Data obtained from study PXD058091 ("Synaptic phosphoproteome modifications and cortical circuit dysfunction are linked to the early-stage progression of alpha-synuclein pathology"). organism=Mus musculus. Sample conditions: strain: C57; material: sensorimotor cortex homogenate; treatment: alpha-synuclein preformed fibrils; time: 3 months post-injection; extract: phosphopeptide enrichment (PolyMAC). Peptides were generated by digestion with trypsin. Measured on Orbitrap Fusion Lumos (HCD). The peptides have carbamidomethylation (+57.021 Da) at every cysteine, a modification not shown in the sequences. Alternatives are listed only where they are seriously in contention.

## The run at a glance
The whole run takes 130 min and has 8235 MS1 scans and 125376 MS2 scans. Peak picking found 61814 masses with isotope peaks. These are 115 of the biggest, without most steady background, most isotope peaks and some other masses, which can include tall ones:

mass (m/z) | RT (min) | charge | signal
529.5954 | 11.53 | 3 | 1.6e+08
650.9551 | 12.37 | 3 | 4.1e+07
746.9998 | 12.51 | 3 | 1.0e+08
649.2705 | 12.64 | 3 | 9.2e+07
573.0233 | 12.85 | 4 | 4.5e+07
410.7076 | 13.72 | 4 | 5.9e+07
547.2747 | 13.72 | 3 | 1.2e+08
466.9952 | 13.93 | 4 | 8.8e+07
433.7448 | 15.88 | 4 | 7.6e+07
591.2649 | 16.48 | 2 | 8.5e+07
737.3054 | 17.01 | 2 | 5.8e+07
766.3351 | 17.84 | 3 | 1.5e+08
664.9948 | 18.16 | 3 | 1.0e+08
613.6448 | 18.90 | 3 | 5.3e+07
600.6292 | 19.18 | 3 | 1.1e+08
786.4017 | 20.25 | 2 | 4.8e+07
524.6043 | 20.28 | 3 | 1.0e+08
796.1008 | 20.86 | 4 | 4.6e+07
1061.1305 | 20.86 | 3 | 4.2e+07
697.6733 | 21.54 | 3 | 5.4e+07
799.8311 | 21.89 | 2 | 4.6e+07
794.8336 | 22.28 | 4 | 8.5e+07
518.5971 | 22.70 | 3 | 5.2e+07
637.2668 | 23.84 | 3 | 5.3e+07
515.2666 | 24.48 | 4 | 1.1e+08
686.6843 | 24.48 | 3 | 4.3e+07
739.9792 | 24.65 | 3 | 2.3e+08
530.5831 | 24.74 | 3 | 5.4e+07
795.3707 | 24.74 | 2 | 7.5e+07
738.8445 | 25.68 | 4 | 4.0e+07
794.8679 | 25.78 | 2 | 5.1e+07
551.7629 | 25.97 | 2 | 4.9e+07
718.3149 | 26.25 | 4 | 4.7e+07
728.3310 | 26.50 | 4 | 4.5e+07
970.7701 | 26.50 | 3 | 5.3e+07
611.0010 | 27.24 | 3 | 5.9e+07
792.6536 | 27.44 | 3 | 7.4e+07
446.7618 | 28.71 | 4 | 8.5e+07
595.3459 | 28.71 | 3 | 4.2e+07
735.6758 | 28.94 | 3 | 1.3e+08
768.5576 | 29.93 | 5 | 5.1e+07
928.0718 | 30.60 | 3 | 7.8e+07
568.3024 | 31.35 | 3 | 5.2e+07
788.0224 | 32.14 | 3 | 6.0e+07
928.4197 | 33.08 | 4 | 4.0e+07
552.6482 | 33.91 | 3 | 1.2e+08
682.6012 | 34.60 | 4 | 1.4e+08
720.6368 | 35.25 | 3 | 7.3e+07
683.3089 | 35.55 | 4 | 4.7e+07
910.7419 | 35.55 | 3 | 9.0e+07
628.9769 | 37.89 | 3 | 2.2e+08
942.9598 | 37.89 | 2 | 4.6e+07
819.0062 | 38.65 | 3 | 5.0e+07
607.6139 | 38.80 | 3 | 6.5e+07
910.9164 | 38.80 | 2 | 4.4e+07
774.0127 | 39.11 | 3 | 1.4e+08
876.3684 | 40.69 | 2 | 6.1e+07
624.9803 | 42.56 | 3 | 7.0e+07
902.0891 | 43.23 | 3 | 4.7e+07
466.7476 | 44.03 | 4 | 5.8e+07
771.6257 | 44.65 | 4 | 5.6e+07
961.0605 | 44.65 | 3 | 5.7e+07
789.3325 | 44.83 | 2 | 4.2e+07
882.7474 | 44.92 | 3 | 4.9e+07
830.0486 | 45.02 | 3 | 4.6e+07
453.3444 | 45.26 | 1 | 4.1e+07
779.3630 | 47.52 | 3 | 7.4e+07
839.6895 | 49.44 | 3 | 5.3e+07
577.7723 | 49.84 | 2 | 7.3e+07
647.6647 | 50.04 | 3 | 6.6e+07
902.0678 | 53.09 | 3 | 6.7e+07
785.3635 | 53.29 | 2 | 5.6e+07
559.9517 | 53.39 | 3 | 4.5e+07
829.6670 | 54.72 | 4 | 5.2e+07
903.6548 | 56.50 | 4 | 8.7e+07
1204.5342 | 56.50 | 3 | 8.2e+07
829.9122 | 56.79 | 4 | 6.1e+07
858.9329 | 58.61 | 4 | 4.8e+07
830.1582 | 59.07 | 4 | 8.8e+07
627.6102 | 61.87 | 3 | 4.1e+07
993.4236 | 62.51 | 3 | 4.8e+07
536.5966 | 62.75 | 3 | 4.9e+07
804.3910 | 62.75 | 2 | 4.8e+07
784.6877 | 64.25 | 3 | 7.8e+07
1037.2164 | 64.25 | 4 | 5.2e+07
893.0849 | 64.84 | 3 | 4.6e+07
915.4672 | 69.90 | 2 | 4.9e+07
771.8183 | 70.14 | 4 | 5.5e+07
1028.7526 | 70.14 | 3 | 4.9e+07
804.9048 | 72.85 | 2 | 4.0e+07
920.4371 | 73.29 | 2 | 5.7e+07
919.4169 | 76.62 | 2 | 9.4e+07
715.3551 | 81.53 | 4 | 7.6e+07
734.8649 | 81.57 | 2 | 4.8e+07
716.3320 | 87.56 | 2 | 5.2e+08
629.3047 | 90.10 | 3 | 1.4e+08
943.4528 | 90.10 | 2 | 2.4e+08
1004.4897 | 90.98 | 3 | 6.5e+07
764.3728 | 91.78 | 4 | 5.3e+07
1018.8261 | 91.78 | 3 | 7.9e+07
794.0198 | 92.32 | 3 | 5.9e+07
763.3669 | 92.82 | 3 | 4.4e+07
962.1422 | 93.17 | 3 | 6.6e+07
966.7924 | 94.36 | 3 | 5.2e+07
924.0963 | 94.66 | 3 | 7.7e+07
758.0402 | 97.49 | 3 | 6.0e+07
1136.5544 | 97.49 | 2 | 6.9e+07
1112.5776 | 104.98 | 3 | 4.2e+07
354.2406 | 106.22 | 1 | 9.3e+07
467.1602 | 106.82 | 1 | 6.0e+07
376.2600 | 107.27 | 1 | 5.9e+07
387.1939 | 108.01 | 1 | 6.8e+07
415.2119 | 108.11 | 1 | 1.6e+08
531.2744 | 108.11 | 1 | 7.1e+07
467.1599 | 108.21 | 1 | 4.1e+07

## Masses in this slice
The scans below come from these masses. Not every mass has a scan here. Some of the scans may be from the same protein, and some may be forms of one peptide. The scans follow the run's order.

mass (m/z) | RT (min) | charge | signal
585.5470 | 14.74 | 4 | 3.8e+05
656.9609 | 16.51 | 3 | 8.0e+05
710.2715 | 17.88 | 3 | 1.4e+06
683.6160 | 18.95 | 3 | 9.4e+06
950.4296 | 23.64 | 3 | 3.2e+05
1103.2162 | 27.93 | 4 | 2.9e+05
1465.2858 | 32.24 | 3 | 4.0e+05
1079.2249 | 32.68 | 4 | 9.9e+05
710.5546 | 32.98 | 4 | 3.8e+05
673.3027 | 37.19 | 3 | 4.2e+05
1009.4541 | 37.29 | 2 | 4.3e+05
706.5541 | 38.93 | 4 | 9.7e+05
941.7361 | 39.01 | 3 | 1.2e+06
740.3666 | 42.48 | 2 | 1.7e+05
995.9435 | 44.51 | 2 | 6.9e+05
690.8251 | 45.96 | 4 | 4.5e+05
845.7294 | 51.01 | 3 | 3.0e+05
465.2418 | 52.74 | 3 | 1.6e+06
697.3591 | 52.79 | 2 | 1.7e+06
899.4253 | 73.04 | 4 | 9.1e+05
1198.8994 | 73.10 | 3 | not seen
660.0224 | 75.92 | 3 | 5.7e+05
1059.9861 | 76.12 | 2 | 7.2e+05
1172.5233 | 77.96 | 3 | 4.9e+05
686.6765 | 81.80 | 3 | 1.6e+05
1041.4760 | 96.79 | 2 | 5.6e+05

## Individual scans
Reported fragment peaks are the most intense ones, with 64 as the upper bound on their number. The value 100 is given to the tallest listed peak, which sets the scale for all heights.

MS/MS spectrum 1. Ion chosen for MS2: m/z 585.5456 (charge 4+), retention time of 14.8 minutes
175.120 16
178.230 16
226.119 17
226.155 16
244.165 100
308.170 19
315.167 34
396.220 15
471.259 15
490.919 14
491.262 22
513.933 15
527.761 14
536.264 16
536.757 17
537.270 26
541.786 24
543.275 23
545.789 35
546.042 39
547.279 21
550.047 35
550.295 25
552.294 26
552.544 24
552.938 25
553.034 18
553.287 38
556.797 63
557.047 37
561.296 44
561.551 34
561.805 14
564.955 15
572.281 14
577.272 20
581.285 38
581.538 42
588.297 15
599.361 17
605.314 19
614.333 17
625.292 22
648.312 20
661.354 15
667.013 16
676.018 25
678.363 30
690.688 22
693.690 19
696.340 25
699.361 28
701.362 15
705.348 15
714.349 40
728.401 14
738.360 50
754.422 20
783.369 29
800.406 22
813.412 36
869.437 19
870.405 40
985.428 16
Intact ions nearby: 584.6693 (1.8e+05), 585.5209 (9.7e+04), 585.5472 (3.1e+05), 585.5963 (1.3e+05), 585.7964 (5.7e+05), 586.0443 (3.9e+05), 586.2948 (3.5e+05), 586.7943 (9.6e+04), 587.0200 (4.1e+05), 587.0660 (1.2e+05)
Peak labels: 226.16 (y2-H2O), 244.17 (y2), 315.17 (b3), 471.26 (b5), 581.29 (precursor-NH3(4+)), 581.54 (precursor-NH3(4+) isotope), 599.36 (b6), 605.31 (b12-H2O(2+)), 614.33 (b12(2+)), 625.29 (y5), 678.36 (b13(2+)), 696.34 (y6), 783.37 (y7), 813.41 (b16-H2O(2+)), 870.41 (y8)
Proposed sequence: KADGVKPQTNSTKNSSAITS[Phospho]PK
Confidence in the match: 75%
Could also be: KADGVKPQTNSTKNSSAIT[Phospho]SPK [10%]
The peaks do not settle the modification site.
From: Calcium/calmodulin-dependent protein kinase type II subunit beta (Camk2b, P28652)

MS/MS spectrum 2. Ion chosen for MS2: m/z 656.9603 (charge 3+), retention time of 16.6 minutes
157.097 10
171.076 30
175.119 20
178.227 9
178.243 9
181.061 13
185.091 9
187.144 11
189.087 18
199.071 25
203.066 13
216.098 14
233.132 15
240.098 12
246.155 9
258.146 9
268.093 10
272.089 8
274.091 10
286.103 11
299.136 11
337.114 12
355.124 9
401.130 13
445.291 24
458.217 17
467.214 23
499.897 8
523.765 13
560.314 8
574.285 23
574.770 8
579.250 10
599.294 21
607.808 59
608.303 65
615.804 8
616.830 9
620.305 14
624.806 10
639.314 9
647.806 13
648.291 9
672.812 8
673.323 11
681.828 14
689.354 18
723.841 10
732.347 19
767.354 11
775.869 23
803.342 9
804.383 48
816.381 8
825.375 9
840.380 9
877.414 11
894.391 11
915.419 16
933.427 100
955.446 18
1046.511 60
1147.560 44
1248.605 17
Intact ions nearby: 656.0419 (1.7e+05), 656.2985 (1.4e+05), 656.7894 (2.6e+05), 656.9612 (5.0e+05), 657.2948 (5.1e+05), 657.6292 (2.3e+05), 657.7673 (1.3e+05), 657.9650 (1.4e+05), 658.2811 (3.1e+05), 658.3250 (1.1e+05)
Peak labels: 175.12 (y1), 189.09 (a2), 199.07 (b2-H2O), 203.07 (int. SD), 216.10 (int. TN), 246.16 (y2), 286.10 (b3-H2O), 401.13 (b4-H2O), 445.29 (y4), 458.22 (y8-H2O(2+)), 467.21 (y8(2+)), 523.77 (y9(2+)), 560.31 (y5), 574.29 (y10(2+)), 615.80 (y11-H2O(2+)), 624.81 (y11(2+)), 672.81 (y12-H2O(2+)), 673.32 (y12-NH3(2+)), 681.83 (y12(2+)), 689.35 (y6), 723.84 (y13-NH3(2+)), 732.35 (y13(2+)), 767.35 (y14-NH3(2+)), 775.87 (y14(2+)), 804.38 (y7), 915.42 (y8-H2O), 933.43 (y8), 1046.51 (y9), 1147.56 (y10), 1248.61 (y11)
Proposed sequence: ESSDSTNTTIEDEDAKAR
Confidence in the match: 99%
Could also be: -
From: Calcium/calmodulin-dependent protein kinase type II subunit beta (Camk2b, P28652)

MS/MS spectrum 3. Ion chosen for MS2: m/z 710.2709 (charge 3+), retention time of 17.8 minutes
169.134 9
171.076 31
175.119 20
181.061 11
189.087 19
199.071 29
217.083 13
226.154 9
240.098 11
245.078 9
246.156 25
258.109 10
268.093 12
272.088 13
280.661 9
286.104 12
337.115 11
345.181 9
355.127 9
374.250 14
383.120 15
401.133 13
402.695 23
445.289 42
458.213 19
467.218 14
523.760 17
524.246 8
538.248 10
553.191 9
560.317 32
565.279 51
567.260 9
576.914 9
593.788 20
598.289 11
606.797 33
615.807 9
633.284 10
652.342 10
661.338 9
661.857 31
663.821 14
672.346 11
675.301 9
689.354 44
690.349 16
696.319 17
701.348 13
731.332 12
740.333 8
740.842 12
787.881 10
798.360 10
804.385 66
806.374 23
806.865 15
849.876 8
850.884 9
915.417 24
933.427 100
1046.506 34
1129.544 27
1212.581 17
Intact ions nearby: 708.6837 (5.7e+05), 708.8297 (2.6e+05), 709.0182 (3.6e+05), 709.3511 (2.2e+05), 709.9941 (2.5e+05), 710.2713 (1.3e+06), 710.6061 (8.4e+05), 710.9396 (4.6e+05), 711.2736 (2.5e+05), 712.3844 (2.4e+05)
Peak labels: 175.12 (y1), 189.09 (a2), 199.07 (b2-H2O), 217.08 (b2), 245.08 (int. ED), 246.16 (y2), 280.66 (y5(2+)), 286.10 (b3-H2O), 345.18 (y6(2+)), 374.25 (y3), 401.13 (b4-H2O), 402.70 (y7(2+)), 445.29 (y4), 458.21 (y8-H2O(2+)), 467.22 (y8(2+)), 523.76 (y9(2+)), 560.32 (y5), 565.28 (y10-H3PO4(2+)), 615.81 (y11-H3PO4(2+)), 689.35 (y6), 804.39 (y7), 915.42 (y8-H2O), 933.43 (y8), 1046.51 (y9), 1129.54 (y10-H3PO4)
Proposed sequence: ESSDS[Phospho]TNTT[Phospho]IEDEDAKAR
Confidence in the match: 30%
Could also be: ESSDST[Phospho]NTT[Phospho]IEDEDAKAR [25%]; ESS[Phospho]DSTNTT[Phospho]IEDEDAKAR [20%]; ES[Phospho]SDSTNTT[Phospho]IEDEDAKAR [5%]
The peaks do not settle the modification site.
From: Calcium/calmodulin-dependent protein kinase type II subunit beta (Camk2b, P28652)

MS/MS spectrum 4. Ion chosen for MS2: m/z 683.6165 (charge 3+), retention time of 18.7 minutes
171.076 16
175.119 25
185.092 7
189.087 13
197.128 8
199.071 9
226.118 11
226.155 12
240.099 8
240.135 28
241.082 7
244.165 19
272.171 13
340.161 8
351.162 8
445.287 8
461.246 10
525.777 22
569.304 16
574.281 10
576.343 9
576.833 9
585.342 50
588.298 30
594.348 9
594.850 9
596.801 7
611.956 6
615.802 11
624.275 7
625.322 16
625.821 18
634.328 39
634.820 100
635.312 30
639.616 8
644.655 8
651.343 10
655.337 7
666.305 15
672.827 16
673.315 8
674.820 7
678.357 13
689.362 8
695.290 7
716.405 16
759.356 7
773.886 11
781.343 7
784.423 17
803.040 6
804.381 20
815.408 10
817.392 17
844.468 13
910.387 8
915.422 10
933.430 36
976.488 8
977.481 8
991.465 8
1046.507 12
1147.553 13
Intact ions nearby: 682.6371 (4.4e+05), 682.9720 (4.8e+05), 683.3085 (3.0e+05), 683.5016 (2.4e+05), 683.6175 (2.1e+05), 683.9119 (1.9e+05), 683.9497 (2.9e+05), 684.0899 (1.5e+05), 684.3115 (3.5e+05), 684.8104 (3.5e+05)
Relative to scan 2, the neutral mass is about 79.97 Da heavier. Recurring here: that scan's y1, y4, y6, y7, y8, y9, y10 and y10(2+).
Peak labels: 175.12 (y1), 189.09 (a2), 199.07 (b2-H2O), 445.29 (y4), 574.28 (y10(2+)), 615.80 (y11-H3PO4(2+)), 672.83 (y12-H3PO4(2+)), 689.36 (y6), 804.38 (y7), 915.42 (y8-H2O), 933.43 (y8), 1046.51 (y9), 1147.55 (y10)
Proposed sequence: ESSDSTNT[Phospho]TIEDEDAKAR
Confidence in the match: 55%
Could also be: ESSDS[Phospho]TNTTIEDEDAKAR [15%]; ES[Phospho]SDSTNTTIEDEDAKAR [10%]; ESS[Phospho]DSTNTTIEDEDAKAR [10%]
The peaks do not settle the modification site.
From: Calcium/calmodulin-dependent protein kinase type II subunit beta (Camk2b, P28652)

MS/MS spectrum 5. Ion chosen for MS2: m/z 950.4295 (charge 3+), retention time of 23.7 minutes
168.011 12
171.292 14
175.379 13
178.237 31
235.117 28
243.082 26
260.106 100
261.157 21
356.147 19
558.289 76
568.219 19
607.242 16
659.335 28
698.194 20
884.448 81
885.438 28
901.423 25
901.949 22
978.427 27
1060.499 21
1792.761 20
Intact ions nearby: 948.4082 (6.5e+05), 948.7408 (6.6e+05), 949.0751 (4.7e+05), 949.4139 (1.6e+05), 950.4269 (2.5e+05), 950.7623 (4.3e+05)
Peak labels: 235.12 (int. PH), 243.08 (b2-NH3), 260.11 (b2), 261.16 (y2), 356.15 (int. EEP), 558.29 (y5), 659.34 (y6), 884.45 (y8)
Proposed sequence: MQVDQEEPHTEEQQQQPQTPAENK
Confidence in the match: 60%
Could also be: -
From: Heat shock 70 kDa protein 4 (Hspa4, Q61316), if the peptide is right

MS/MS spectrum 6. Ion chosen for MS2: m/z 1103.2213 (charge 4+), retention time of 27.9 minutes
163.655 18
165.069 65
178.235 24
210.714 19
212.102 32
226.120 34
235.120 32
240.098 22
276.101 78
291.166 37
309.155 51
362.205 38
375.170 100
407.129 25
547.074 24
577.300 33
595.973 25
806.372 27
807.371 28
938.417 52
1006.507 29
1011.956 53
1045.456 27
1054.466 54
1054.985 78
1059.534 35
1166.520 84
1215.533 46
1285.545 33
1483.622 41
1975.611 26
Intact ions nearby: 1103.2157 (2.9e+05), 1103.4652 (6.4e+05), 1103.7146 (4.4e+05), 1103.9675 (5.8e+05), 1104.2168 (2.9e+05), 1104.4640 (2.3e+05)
Peak labels: 212.10 (b2-CH4SO), 276.10 (b2), 291.17 (y3), 362.21 (y4), 375.17 (b3), 407.13 (int. PQT[Phospho]), 577.30 (y6), 806.37 (y15(2+)), 807.37 (y8), 938.42 (y9), 1011.96 (y19(2+)), 1483.62 (y14)
Proposed sequence: M[Oxidation]QVDQEEPHTEEQQQQPQT[Phospho]PAENKAESEEMETSQAGSK
Confidence in the match: 65%
Could also be: M[Oxidation]QVDQEEPHT[Phospho]EEQQQQPQTPAENKAESEEMETSQAGSK [20%]
The peaks do not settle the modification site.
From: Heat shock 70 kDa protein 4 (Hspa4, Q61316)

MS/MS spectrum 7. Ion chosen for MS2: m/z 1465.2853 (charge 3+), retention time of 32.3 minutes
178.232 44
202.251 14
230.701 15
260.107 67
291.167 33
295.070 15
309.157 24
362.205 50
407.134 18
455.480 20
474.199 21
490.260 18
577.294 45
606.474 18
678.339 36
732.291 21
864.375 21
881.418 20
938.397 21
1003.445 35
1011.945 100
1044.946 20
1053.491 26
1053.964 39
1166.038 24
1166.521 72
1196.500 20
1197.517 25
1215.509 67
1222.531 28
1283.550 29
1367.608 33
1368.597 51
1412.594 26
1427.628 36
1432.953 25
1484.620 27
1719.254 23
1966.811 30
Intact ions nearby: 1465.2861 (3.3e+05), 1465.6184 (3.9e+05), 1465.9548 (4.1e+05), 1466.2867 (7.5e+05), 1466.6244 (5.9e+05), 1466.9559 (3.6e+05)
Peak labels: 260.11 (b2), 291.17 (y3), 362.21 (y4), 407.13 (int. PQT[Phospho]), 474.20 (b4), 490.26 (y5), 577.29 (y6), 678.34 (y7), 1003.45 (y19-NH3(2+)), 1011.95 (y19(2+)), 1166.04 (y22-H3PO4(2+)), 1196.50 (y11), 1283.55 (y12), 1412.59 (y13), 1719.25 (y30(2+))
Proposed sequence: MQVDQEEPHTEEQQQQPQT[Phospho]PAENKAESEEMETSQAGSK
Confidence in the match: 80%
Could also be: MQVDQEEPHT[Phospho]EEQQQQPQTPAENKAESEEMETSQAGSK [5%]
The peaks do not settle the modification site.
From: Heat shock 70 kDa protein 4 (Hspa4, Q61316)

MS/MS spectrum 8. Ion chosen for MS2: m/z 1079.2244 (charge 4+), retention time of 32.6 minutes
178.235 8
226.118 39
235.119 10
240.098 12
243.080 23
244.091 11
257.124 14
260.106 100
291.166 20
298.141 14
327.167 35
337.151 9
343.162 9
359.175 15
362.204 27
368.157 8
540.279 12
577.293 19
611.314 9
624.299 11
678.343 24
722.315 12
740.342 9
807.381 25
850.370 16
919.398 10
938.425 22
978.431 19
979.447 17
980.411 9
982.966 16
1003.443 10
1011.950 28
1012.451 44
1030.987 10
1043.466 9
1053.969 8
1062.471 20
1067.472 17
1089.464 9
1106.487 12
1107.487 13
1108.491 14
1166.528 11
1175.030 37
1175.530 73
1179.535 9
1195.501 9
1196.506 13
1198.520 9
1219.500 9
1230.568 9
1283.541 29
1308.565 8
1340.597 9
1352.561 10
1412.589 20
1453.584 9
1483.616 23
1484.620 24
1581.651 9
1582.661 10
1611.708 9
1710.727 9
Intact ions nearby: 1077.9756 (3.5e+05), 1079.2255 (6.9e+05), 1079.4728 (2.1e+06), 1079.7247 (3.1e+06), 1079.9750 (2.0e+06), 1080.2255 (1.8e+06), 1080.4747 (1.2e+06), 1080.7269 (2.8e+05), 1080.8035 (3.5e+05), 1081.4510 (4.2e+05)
Peak labels: 226.12 (int. QP), 235.12 (int. PH), 243.08 (b2-NH3), 244.09 (int. DQ), 257.12 (int. QQ), 260.11 (b2), 291.17 (y3), 298.14 (int. PAE), 327.17 (int. PQT), 343.16 (int. QVD), 359.18 (b3), 362.20 (y4), 368.16 (int. HTE), 540.28 (int. PAENK), 577.29 (y6), 611.31 (int. PAENKA), 624.30 (int. PQTPAE), 678.34 (y7), 722.32 (int. PHTEEQ), 807.38 (y8), 919.40 (b15(2+)), 938.43 (y9), 1003.44 (y19-NH3(2+)), 1011.95 (y19(2+)), 1012.45 (y19(2+) isotope), 1053.97 (y20-NH3(2+)), 1062.47 (y20(2+)), 1067.47 (y10), 1166.53 (y22-NH3(2+)), 1175.03 (y22(2+)), 1175.53 (y22(2+) isotope), 1195.50 (b10), 1196.51 (y11), 1283.54 (y12), 1412.59 (y13), 1453.58 (b12), 1483.62 (y14), 1484.62 (y14 isotope), 1581.65 (b13), 1582.66 (b13 isotope), 1611.71 (y15)
Proposed sequence: MQVDQEEPHTEEQQQQPQTPAENKAESEEMETSQAGSK
Confidence in the match: 99%
Could also be: -
From: Heat shock 70 kDa protein 4 (Hspa4, Q61316)

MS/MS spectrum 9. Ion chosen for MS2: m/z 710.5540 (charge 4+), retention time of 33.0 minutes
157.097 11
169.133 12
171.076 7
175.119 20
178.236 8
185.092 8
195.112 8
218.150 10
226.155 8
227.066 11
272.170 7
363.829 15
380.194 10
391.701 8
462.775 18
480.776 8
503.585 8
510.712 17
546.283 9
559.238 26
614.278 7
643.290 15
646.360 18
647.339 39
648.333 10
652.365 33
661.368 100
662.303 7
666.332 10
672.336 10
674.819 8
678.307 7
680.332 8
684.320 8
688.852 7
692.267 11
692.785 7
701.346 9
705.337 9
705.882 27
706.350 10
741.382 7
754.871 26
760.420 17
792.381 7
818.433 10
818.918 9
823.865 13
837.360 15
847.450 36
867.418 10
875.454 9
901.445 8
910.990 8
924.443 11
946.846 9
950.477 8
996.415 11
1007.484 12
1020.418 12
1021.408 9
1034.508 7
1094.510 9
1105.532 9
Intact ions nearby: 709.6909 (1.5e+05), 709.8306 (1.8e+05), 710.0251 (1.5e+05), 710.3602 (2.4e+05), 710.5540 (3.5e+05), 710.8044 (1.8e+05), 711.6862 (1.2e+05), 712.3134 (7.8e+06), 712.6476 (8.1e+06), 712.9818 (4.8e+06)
Peak labels: 218.15 (y2), 510.71 (b10-H3PO4(2+)), 546.28 (y5), 559.24 (b11-H3PO4(2+)), 643.29 (b13-H3PO4(2+)), 647.34 (y6), 692.27 (b13(2+)), 760.42 (y7), 837.36 (b7), 847.45 (y8), 924.44 (y19-H3PO4(2+)), 1007.48 (y9), 1020.42 (b10-H3PO4), 1094.51 (y10)
Proposed sequence: GMHM[Oxidation]HQVGGS[Phospho]PPASSTSSCSLTNDVAK
Confidence in the match: 50%
Could also be: GM[Oxidation]HMHQVGGS[Phospho]PPASSTSSCSLTNDVAK [40%]
The peaks do not settle the modification site.
From: Regulatory-associated protein of mTOR (Rptor, Q8K4Q0)

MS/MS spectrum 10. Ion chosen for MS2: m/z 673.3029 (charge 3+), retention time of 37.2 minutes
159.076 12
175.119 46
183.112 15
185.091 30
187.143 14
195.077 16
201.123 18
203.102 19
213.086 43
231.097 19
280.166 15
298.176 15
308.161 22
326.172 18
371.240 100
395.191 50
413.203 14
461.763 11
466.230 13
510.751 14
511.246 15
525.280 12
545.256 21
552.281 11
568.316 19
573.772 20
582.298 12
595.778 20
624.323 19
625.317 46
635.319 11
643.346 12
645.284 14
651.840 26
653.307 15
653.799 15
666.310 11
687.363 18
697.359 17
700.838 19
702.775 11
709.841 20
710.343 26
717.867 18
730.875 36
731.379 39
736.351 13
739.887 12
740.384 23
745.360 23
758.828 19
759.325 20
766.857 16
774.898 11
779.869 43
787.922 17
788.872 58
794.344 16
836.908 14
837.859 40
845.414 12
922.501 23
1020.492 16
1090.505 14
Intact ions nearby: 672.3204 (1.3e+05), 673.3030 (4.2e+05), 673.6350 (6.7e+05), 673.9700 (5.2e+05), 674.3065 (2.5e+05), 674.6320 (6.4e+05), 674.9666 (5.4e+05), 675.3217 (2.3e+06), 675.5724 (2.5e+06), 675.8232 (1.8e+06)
Peak labels: 159.08 (int. SA), 175.12 (y1), 183.11 (int. IS-H2O), 201.12 (int. IS), 203.10 (a2), 213.09 (b2-H2O), 231.10 (b2), 326.17 (b3-H2O), 371.24 (y3), 413.20 (b4-H2O), 461.76 (y8-H3PO4(2+)), 510.75 (y8(2+)), 545.26 (y9-H3PO4(2+)), 568.32 (y5-H3PO4), 595.78 (y10-H3PO4(2+)), 697.36 (y6-H3PO4), 709.84 (y12-H3PO4(2+)), 710.34 (y12-H3PO4(2+) isotope), 745.36 (y13-H3PO4(2+)), 758.83 (y12(2+)), 759.33 (y12(2+) isotope), 788.87 (y14-H3PO4(2+)), 794.34 (y13(2+)), 837.86 (y14(2+)), 845.41 (y15-H3PO4(2+)), 922.50 (y8-H3PO4), 1020.49 (y8)
Proposed sequence: ETISAIDTS[Phospho]PKENT[Phospho]PVR
Confidence in the match: 98%
Could also be: -
From: Protein shisa-6 (Shisa6, Q3UH99)

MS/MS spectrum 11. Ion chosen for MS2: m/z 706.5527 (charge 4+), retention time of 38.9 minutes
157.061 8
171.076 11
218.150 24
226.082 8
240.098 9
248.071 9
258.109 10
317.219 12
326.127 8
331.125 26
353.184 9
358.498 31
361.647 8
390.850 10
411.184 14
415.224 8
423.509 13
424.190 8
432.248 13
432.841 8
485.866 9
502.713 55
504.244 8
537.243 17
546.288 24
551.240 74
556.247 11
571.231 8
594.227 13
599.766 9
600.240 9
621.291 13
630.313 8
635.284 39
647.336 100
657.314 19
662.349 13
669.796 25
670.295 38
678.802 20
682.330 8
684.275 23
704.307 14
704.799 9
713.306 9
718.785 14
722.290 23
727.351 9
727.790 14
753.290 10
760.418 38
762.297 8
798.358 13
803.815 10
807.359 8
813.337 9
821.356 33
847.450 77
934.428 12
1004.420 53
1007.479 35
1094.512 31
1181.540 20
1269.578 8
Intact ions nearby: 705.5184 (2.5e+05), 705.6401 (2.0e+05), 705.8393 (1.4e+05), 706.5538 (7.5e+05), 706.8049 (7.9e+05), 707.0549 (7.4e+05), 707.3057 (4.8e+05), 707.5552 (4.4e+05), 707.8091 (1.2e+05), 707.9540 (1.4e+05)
Peak labels: 218.15 (y2), 248.07 (int. SC), 317.22 (y3), 326.13 (b3), 331.13 (int. TND), 353.18 (int. PPAS), 361.65 (b6(2+)), 411.18 (b7(2+)), 415.22 (y4-NH3), 432.25 (y4), 432.84 (b12(3+)), 502.71 (b10-H3PO4(2+)), 504.24 (y9(2+)), 546.29 (y5), 551.24 (b11-H3PO4(2+)), 594.23 (b5), 599.77 (b12-H3PO4(2+)), 630.31 (y6-NH3), 635.28 (b13-H3PO4(2+)), 647.34 (y6), 678.80 (b14-H3PO4(2+)), 684.28 (b13(2+)), 718.79 (b14-H2O(2+)), 722.29 (b6), 727.79 (b14(2+)), 760.42 (y7), 762.30 (b15-H2O(2+)), 821.36 (b7), 847.45 (y8), 1004.42 (b10-H3PO4), 1007.48 (y9), 1094.51 (y10), 1181.54 (y11), 1269.58 (b13-H3PO4)
Proposed sequence: GMHMHQVGGS[Phospho]PPASSTSSCSLTNDVAK
Confidence in the match: 99%
Could also be: -
From: Regulatory-associated protein of mTOR (Rptor, Q8K4Q0)

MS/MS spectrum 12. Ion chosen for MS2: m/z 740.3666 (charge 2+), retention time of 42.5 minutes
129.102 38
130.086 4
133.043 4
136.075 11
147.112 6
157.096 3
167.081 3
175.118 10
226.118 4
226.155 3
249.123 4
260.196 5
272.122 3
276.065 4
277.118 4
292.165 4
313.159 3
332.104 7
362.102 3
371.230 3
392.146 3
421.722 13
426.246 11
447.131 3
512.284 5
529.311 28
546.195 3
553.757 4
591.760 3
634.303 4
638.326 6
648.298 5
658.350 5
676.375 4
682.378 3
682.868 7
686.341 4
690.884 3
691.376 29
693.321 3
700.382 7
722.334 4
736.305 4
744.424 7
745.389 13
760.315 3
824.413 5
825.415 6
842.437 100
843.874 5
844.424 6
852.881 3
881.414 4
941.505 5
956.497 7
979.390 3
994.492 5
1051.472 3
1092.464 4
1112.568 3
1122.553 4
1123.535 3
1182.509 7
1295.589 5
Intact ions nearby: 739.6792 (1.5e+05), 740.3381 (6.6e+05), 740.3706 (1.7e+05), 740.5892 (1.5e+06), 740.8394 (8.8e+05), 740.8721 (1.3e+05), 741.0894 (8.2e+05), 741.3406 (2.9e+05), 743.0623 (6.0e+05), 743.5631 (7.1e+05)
Peak labels: none made
Proposed sequence: not identified

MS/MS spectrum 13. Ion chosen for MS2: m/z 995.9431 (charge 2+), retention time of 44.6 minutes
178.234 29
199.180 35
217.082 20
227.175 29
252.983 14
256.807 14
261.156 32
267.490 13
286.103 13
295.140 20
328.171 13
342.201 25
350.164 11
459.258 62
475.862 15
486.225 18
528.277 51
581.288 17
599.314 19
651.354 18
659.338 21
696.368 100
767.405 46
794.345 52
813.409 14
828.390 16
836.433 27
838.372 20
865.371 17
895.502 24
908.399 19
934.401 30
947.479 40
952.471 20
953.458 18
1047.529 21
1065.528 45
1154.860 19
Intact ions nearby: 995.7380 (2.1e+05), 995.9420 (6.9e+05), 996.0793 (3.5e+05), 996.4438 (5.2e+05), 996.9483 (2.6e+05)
Peak labels: 199.18 (a2), 217.08 (int. DT), 227.18 (b2), 261.16 (y2), 342.20 (b3), 459.26 (y4), 528.28 (y5-H3PO4), 696.37 (y7-H3PO4), 767.41 (y8-H3PO4), 794.35 (y7), 865.37 (y8), 934.40 (y9-H2O)
Proposed sequence: ILDTSS[Phospho]LTQSAPAS[Phospho]PTNK
Confidence in the match: 30%
Could also be: ILDTSSLT[Phospho]QSAPAS[Phospho]PTNK [20%]; ILDTS[Phospho]SLTQSAPAS[Phospho]PTNK [15%]; ILDTSSLTQS[Phospho]APAS[Phospho]PTNK [15%]
The peaks do not settle the modification site.
From: Regulatory-associated protein of mTOR (Rptor, Q8K4Q0), if the peptide is right

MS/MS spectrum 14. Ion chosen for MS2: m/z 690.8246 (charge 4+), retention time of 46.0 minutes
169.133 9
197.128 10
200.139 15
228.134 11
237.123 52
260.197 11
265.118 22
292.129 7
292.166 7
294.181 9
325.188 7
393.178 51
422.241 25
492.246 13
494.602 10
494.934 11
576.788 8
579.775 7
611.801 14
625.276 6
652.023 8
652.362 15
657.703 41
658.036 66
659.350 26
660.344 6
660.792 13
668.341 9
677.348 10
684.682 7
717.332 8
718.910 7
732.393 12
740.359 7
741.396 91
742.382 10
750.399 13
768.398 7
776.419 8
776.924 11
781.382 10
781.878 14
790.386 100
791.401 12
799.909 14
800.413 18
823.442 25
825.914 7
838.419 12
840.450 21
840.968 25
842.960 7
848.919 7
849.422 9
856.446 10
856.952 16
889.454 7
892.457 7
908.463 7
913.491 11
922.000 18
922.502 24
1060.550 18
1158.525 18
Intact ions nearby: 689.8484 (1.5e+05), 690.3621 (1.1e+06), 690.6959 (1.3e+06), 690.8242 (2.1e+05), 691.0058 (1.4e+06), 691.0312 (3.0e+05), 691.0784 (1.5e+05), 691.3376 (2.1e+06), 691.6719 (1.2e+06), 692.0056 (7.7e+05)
Peak labels: 228.13 (b5-H2O(2+)), 740.36 (b14(2+)), 781.38 (y14-NH3(2+)), 781.88 (y14-NH3(2+) isotope), 838.42 (y15(2+)), 908.46 (y8)
Proposed sequence: KGSISSTQDT[Phospho]PVVVEEDCSLASSKR
Confidence in the match: 20%
Could also be: KGSIS[Phospho]STQDTPVVVEEDCSLASSKR [15%]; KGS[Phospho]ISSTQDTPVVVEEDCSLASSKR [10%]; KGSISS[Phospho]TQDTPVVVEEDCSLASSKR [5%]
The peaks do not settle the modification site.
From: Membrane-associated phosphatidylinositol transfer protein 3 (Pitpnm3, Q3UHE1), if the peptide is right

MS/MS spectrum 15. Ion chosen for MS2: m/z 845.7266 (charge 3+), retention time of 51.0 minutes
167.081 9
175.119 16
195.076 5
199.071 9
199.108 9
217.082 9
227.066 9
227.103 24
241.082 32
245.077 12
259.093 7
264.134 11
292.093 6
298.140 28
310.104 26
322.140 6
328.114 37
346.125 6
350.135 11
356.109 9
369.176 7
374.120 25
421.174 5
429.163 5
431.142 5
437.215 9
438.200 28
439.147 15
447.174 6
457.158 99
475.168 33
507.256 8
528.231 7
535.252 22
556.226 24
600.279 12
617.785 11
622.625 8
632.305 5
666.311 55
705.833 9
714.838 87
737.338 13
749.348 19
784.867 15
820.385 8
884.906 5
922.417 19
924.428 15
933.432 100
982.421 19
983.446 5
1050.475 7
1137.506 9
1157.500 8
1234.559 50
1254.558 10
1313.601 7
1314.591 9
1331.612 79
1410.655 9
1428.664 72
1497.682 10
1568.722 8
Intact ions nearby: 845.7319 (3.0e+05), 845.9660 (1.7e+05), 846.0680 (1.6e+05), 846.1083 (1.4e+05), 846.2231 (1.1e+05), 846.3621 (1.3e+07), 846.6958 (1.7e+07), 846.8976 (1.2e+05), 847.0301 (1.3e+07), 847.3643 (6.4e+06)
Peak labels: none made
Proposed sequence: unidentified

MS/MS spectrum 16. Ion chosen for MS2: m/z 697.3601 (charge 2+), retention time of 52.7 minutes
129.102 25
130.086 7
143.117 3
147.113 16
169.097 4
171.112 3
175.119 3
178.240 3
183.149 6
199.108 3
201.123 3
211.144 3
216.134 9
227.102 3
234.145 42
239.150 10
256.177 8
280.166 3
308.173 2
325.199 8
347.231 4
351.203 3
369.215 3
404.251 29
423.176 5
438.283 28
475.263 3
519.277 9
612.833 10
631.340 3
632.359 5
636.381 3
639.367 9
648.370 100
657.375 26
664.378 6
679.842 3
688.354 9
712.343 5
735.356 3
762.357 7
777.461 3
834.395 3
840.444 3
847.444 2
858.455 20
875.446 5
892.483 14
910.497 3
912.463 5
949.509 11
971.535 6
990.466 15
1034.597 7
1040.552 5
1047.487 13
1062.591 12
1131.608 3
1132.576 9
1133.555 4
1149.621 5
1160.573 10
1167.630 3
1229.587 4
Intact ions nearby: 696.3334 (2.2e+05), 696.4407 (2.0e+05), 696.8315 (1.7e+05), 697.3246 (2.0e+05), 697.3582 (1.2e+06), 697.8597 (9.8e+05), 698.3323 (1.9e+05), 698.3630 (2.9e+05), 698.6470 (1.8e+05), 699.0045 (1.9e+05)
Peak labels: 129.10 (y1-H2O), 130.09 (y1-NH3), 143.12 (int. GL-CO), 147.11 (y1), 171.11 (int. GL), 183.15 (int. LP-CO), 199.11 (int. PE-CO), 201.12 (int. LS), 211.14 (int. LP), 216.13 (y2-H2O), 227.10 (int. PE), 234.15 (y2), 239.15 (b2-NH3), 256.18 (b2), 308.17 (y6-NH3(2+)), 325.20 (b3-H3PO4), 347.23 (y3), 404.25 (y4), 423.18 (b3), 438.28 (b4-H3PO4), 475.26 (b9-H3PO4(2+)), 519.28 (y5), 632.36 (y6), 648.37 (precursor-H3PO4(2+)), 664.38 (b6-H3PO4), 688.35 (precursor-H2O(2+)), 762.36 (b6), 777.46 (b7-H3PO4), 840.44 (y8-H2O), 847.44 (a7), 858.46 (y8), 875.45 (b7), 892.48 (b8-H3PO4), 949.51 (b9-H3PO4), 971.54 (y9), 990.47 (b8), 1040.55 (y10-H3PO4), 1047.49 (b9), 1062.59 (b10-H3PO4), 1132.58 (a10), 1149.62 (b11-H3PO4), 1160.57 (b10), 1229.59 (b11-H2O)
Proposed sequence: VRS[Phospho]LPEIDGLSK
Confidence in the match: 99%
Could also be: -
From: Calcium-dependent secretion activator 1 (Cadps, Q80TJ1) (or a close relative)

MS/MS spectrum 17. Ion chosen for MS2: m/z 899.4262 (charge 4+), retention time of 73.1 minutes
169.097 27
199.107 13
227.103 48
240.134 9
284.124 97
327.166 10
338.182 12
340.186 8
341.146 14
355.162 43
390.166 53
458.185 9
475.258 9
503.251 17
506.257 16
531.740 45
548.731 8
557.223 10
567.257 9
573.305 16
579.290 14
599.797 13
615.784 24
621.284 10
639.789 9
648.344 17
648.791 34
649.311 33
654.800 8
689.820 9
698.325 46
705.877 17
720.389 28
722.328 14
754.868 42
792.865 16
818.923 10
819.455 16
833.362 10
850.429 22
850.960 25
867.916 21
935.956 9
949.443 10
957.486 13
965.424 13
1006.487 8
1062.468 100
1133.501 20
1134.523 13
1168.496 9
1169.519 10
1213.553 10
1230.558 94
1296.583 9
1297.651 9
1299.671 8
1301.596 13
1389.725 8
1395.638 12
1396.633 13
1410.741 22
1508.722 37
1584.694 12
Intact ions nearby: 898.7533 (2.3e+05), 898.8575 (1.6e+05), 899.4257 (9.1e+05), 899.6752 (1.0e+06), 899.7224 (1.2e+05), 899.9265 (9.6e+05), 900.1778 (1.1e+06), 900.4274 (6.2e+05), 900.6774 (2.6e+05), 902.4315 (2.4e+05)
Peak labels: 169.10 (int. PA), 199.11 (int. PE-CO), 227.10 (int. PE), 240.13 (int. APA), 284.12 (int. PAD), 338.18 (b3), 340.19 (int. LPE), 341.15 (int. PDQ), 355.16 (int. PADA), 390.17 (int. PEY), 503.25 (int. LPEY), 506.26 (y5), 531.74 (y10(2+)), 557.22 (int. PDQTD), 567.26 (y11(2+)), 579.29 (b6-H3PO4), 599.80 (b12-H3PO4(2+)), 615.78 (y12(2+)), 621.28 (y6), 639.79 (b12-H2O(2+)), 648.79 (b12(2+)), 689.82 (b13-NH3(2+)), 698.33 (b13(2+)), 705.88 (b14-H3PO4(2+)), 722.33 (y7), 754.87 (b14(2+)), 792.87 (y16(2+)), 818.92 (b16-H3PO4(2+)), 833.36 (y8-NH3), 867.92 (b16(2+)), 949.44 (b17(2+)), 965.42 (y9), 1062.47 (y10), 1133.50 (y11), 1230.56 (y12), 1296.58 (b12), 1297.65 (b13-H3PO4), 1301.60 (y13), 1395.64 (b13), 1396.63 (b13 isotope), 1410.74 (b14-H3PO4), 1508.72 (b14), 1584.69 (y16)
Proposed sequence: SLHTAS[Phospho]PSHGIQVLPEYLPADAPAPDQTDSSGQK
Confidence in the match: 75%
Could also be: SLHT[Phospho]ASPSHGIQVLPEYLPADAPAPDQTDSSGQK [20%]
The peaks do not settle the modification site.
From: Membrane-associated guanylate kinase, WW and PDZ domain-containing protein 1 (Magi1, Q6RHR9)

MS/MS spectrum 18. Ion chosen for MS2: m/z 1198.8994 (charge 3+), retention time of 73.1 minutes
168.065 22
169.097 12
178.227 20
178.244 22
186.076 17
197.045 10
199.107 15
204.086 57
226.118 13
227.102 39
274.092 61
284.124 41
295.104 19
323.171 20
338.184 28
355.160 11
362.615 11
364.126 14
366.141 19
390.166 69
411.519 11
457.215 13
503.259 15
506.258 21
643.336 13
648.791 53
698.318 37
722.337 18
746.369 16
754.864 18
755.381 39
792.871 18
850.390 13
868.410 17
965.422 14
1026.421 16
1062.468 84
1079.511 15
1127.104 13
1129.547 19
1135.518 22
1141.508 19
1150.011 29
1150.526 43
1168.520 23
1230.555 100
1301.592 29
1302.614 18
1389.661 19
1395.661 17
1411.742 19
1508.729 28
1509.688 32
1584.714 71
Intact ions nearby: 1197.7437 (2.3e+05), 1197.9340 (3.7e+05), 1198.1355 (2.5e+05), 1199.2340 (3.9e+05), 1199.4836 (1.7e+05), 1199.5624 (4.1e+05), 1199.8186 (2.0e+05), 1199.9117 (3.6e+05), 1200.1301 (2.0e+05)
Peak labels: 169.10 (int. PA), 199.11 (int. PE-CO), 227.10 (int. PE), 284.12 (int. PAD), 338.18 (b3), 355.16 (int. PADA), 390.17 (int. PEY), 506.26 (y5), 648.79 (b12(2+)), 698.32 (b13(2+)), 722.34 (y7), 754.86 (b14(2+)), 792.87 (y16(2+)), 850.39 (y8), 965.42 (y9), 1062.47 (y10), 1150.53 (b11-H2O), 1168.52 (b11), 1230.56 (y12), 1301.59 (y13), 1395.66 (b13), 1508.73 (b14), 1584.71 (y16)
Proposed sequence: SLHTAS[Phospho]PSHGIQVLPEYLPADAPAPDQTDSSGQK
Confidence in the match: 70%
Could also be: SLHT[Phospho]ASPSHGIQVLPEYLPADAPAPDQTDSSGQK [10%]; SLHTASPS[Phospho]HGIQVLPEYLPADAPAPDQTDSSGQK [5%]
The peaks do not settle the modification site.
From: Membrane-associated guanylate kinase, WW and PDZ domain-containing protein 1 (Magi1, Q6RHR9)

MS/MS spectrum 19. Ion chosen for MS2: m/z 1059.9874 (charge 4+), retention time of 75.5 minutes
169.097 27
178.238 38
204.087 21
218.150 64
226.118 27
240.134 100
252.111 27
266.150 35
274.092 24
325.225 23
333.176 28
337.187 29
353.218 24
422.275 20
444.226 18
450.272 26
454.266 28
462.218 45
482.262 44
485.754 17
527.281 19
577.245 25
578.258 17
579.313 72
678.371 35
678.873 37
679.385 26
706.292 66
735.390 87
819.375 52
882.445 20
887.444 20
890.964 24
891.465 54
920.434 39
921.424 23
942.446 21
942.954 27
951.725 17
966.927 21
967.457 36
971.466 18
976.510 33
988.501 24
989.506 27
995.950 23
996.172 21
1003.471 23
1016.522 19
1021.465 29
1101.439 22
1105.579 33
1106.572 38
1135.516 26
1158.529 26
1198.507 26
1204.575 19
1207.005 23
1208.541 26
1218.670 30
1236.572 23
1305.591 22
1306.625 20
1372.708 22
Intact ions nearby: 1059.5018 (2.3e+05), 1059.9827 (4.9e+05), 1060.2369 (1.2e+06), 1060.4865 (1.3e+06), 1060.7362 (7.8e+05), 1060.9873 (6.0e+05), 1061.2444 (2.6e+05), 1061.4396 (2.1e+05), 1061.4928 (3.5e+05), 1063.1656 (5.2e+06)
Peak labels: 218.15 (y2), 240.13 (b3-H3PO4), 266.15 (int. PPA), 333.18 (y3), 337.19 (b4-H3PO4), 353.22 (int. PAAL), 450.27 (int. PPAAL), 462.22 (y4), 482.26 (int. PAALE), 527.28 (int. PQTTV), 577.25 (y5), 579.31 (int. PPAALE), 706.29 (y6), 819.38 (y7), 920.43 (y8), 1003.47 (y9-H2O), 1021.47 (y9), 1135.52 (y10), 1207.01 (y22-H2O(2+)), 1236.57 (y11), 1305.59 (y12-H3PO4)
Proposed sequence: GS[Phospho]LPPAALEPQTTVIHNPVDGIKESSDS[Phospho]TNTTIEDEDAK
Confidence in the match: 15%
Could also be: GS[Phospho]LPPAALEPQTTVIHNPVDGIKES[Phospho]SDSTNTTIEDEDAK [15%]; GS[Phospho]LPPAALEPQTTVIHNPVDGIKESS[Phospho]DSTNTTIEDEDAK [10%]; GS[Phospho]LPPAALEPQTT[Phospho]VIHNPVDGIKESSDSTNTTIEDEDAK [10%]
The peaks do not settle the modification site.
From: Calcium/calmodulin-dependent protein kinase type II subunit beta (Camk2b, P28652), if the peptide is right

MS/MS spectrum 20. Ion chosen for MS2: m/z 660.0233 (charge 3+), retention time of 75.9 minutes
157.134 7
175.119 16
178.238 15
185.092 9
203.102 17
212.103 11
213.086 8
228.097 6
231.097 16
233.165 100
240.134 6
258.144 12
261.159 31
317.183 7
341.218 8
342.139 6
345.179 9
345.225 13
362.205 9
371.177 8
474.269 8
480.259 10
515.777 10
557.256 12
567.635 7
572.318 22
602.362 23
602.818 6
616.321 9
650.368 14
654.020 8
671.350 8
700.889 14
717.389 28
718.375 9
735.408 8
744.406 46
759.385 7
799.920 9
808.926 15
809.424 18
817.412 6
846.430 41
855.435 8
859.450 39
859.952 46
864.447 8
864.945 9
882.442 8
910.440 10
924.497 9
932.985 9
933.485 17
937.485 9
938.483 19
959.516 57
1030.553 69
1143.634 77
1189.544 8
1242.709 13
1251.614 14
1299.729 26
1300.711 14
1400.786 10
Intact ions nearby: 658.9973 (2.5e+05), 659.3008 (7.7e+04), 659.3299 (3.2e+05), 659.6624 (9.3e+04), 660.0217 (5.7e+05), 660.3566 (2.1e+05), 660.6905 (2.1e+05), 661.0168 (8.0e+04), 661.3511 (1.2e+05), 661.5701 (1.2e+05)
Peak labels: 175.12 (y1), 203.10 (int. TE-CO), 213.09 (int. TE-H2O), 231.10 (int. TE), 233.17 (a2), 240.13 (int. KE-H2O), 258.14 (int. KE), 261.16 (b2), 341.22 (int. GVLA), 345.18 (int. STGV), 345.23 (y3), 362.21 (b3), 474.27 (y4), 480.26 (y8(2+)), 515.78 (y9(2+)), 572.32 (y10(2+)), 602.36 (y5), 650.37 (y12(2+)), 654.02 (precursor-H2O(3+)), 700.89 (y13(2+)), 717.39 (y6), 735.41 (y14-H2O(2+)), 744.41 (y14(2+)), 799.92 (y15-H2O(2+)), 808.93 (y15(2+)), 809.42 (y15(2+) isotope), 817.41 (b15(2+)), 846.43 (y7), 859.45 (y16(2+)), 859.95 (y16(2+) isotope), 932.99 (y17(2+)), 933.49 (y17(2+) isotope), 959.52 (y8), 1030.55 (y9), 1143.63 (y10), 1242.71 (y11), 1299.73 (y12), 1400.79 (y13)
Proposed sequence: LFTESTGVLALEDKELGR
Confidence in the match: 99%
Could also be: -
From: Calcium-dependent secretion activator 1 (Cadps, Q80TJ1) (or a close relative)

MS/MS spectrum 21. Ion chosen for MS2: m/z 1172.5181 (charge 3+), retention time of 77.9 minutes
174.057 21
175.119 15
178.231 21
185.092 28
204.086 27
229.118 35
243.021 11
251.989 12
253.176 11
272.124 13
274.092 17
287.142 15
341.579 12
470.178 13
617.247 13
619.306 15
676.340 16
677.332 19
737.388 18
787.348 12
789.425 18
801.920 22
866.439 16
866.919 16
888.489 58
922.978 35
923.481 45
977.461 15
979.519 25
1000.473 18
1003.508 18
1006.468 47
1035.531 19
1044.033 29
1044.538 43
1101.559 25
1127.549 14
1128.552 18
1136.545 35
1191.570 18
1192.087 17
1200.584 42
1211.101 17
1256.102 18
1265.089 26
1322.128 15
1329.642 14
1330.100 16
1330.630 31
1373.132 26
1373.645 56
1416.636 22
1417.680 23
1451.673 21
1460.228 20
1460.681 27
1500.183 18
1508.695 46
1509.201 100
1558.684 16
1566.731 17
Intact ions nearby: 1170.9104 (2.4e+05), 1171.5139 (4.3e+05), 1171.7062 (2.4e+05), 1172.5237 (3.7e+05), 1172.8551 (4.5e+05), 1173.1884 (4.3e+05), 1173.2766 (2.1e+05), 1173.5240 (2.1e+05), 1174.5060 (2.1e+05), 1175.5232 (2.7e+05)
Peak labels: 174.06 (b1), 175.12 (y1), 272.12 (int. PSS), 287.14 (b2), 619.31 (y7), 676.34 (y8), 737.39 (y15(2+)), 789.43 (y9), 801.92 (y16(2+)), 866.44 (y17(2+)), 888.49 (y10), 922.98 (y18(2+)), 923.48 (y18(2+) isotope), 979.52 (y19(2+)), 1003.51 (y11), 1035.53 (y20-NH3(2+)), 1044.03 (y20(2+)), 1044.54 (y20(2+) isotope), 1101.56 (y21(2+)), 1200.58 (y23-H3PO4(2+)), 1265.09 (y24-H3PO4(2+)), 1329.64 (y25-H3PO4(2+)), 1373.13 (y26-H3PO4(2+)), 1373.65 (y26-H3PO4(2+) isotope), 1416.64 (y27-H3PO4(2+)), 1500.18 (y28-H2O(2+)), 1508.70 (y29-H3PO4(2+)), 1509.20 (y29-H3PO4(2+) isotope)
Proposed sequence: [Acetyl]-MLDPSSSEEES[Phospho]DEILEEERGKDVLGSAASGAR
Confidence in the match: 95%
Could also be: -
From: Calcium-dependent secretion activator 1 (Cadps, Q80TJ1)

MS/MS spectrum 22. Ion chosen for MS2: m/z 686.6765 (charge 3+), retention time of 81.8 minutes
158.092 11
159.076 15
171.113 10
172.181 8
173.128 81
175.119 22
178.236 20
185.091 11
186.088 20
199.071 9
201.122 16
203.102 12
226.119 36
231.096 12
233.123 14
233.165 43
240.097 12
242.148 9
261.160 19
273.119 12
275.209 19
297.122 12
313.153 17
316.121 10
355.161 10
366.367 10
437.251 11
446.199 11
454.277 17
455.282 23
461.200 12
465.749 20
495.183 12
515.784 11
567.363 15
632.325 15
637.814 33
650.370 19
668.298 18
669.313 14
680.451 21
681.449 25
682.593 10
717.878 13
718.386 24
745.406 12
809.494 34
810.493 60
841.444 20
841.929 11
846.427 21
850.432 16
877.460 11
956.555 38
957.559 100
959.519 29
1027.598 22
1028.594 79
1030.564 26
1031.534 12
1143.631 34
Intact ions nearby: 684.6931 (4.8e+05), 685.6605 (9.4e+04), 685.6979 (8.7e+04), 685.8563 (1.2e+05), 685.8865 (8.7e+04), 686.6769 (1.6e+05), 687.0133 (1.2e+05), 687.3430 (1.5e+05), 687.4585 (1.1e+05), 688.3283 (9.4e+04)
Relative to scan 20, the neutral mass is about 79.96 Da heavier. Shared peaks include that scan's b2, y1, y7, y8, y9, y9(2+), y10 and y12(2+).
Peak labels: 158.09 (y1-NH3), 175.12 (y1), 233.17 (a2), 261.16 (b2), 515.78 (y9(2+)), 650.37 (y12(2+)), 846.43 (y7), 850.43 (y16-H3PO4(2+)), 959.52 (y8), 1030.56 (y9), 1143.63 (y10)
Proposed sequence: LFTES[Phospho]TGVLALEDKELGR
Confidence in the match: 50%
Could also be: LFT[Phospho]ESTGVLALEDKELGR [35%]; LFTEST[Phospho]GVLALEDKELGR [5%]
The peaks do not settle the modification site.
From: Calcium-dependent secretion activator 1 (Cadps, Q80TJ1) (or a close relative)

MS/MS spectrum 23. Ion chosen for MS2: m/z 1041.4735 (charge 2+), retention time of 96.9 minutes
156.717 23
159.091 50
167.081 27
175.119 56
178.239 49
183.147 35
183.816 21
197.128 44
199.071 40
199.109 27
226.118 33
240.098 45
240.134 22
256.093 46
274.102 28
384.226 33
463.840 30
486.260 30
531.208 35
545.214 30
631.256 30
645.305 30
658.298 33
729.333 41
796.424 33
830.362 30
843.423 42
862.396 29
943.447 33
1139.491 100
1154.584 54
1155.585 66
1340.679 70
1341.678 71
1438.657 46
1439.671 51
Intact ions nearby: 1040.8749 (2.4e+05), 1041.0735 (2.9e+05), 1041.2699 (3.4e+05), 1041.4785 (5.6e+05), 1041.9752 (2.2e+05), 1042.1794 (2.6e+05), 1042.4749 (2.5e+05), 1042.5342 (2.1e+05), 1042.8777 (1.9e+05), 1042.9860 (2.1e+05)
Peak labels: 159.09 (immonium W), 256.09 (b3-H2O), 274.10 (b3), 384.23 (y4-H3PO4), 531.21 (b5), 545.21 (int. PTCW), 658.30 (int. PTCWL), 729.33 (int. PTCWLA), 830.36 (b7), 843.42 (y7-H3PO4), 943.45 (b8), 1139.49 (y9), 1340.68 (y11-H3PO4), 1341.68 (y11-H3PO4 isotope), 1438.66 (y11), 1439.67 (y11 isotope)
Proposed sequence: EGSEQIWLPTCWLAS[Phospho]PK
Confidence in the match: 90%
Could also be: -
From: Dendrin (Ddn, Q80TS7)

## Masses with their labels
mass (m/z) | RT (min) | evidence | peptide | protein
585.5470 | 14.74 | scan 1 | KADGVKPQTNSTKNSSAITS[Phospho]PK (site uncertain) | Camk2b
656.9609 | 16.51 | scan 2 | ESSDSTNTTIEDEDAKAR | Camk2b
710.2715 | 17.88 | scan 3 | ESSDS[Phospho]TNTT[Phospho]IEDEDAKAR (site uncertain) | Camk2b
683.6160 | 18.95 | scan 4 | ESSDSTNT[Phospho]TIEDEDAKAR (site uncertain) | Camk2b
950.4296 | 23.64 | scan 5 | MQVDQEEPHTEEQQQQPQTPAENK (uncertain) | Hspa4, if the peptide is right
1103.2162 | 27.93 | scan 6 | M[Oxidation]QVDQEEPHTEEQQQQPQT[Phospho]PAENKAESEEMETSQAGSK (site uncertain) | Hspa4
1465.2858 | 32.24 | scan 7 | MQVDQEEPHTEEQQQQPQT[Phospho]PAENKAESEEMETSQAGSK (site uncertain) | Hspa4
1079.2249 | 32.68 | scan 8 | MQVDQEEPHTEEQQQQPQTPAENKAESEEMETSQAGSK | Hspa4
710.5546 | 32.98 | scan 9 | GMHM[Oxidation]HQVGGS[Phospho]PPASSTSSCSLTNDVAK (site uncertain) | Rptor
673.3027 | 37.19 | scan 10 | ETISAIDTS[Phospho]PKENT[Phospho]PVR | Shisa6
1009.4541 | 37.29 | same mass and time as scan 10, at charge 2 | ETISAIDTS[Phospho]PKENT[Phospho]PVR | Shisa6
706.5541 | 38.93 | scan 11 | GMHMHQVGGS[Phospho]PPASSTSSCSLTNDVAK | Rptor
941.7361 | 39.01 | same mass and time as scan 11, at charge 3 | GMHMHQVGGS[Phospho]PPASSTSSCSLTNDVAK | Rptor
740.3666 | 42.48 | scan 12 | no label | -
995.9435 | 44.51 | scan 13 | ILDTSS[Phospho]LTQSAPAS[Phospho]PTNK (only a guess) | Rptor, if the peptide is right
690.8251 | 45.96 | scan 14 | KGSISSTQDT[Phospho]PVVVEEDCSLASSKR (only a guess) | Pitpnm3, if the peptide is right
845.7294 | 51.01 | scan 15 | no label | -
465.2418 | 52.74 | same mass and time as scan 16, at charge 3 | VRS[Phospho]LPEIDGLSK | Cadps (or a close relative)
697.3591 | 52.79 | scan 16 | VRS[Phospho]LPEIDGLSK | Cadps (or a close relative)
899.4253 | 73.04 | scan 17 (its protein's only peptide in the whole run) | SLHTAS[Phospho]PSHGIQVLPEYLPADAPAPDQTDSSGQK (site uncertain) | Magi1 (rests on one peptide)
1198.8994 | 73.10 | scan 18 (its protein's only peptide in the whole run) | SLHTAS[Phospho]PSHGIQVLPEYLPADAPAPDQTDSSGQK (site uncertain) | Magi1 (rests on one peptide)
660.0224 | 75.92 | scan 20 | LFTESTGVLALEDKELGR | Cadps (or a close relative)
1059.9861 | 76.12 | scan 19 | GS[Phospho]LPPAALEPQTTVIHNPVDGIKESSDS[Phospho]TNTTIEDEDAK (only a guess) | Camk2b, if the peptide is right
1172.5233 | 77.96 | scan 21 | [Acetyl]-MLDPSSSEEES[Phospho]DEILEEERGKDVLGSAASGAR | Cadps
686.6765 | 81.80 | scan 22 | LFTES[Phospho]TGVLALEDKELGR (site uncertain) | Cadps (or a close relative)
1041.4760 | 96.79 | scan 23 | EGSEQIWLPTCWLAS[Phospho]PK | Ddn

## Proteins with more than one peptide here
- Scans 1, 2, 3 and 4: 2 peptides of Calcium/calmodulin-dependent protein kinase type II subunit beta (Camk2b, P28652). These scans cover residues 348-369 and 393-410 of its 542 residues. Scan 19 may belong here too.
- Scans 16, 20, 21 and 22: 3 peptides of Calcium-dependent secretion activator 1 (Cadps, Q80TJ1). These scans cover residues 1-32, 217-228 and 460-477 of its 1355 residues. 2 of the peptides could also come from a close relative.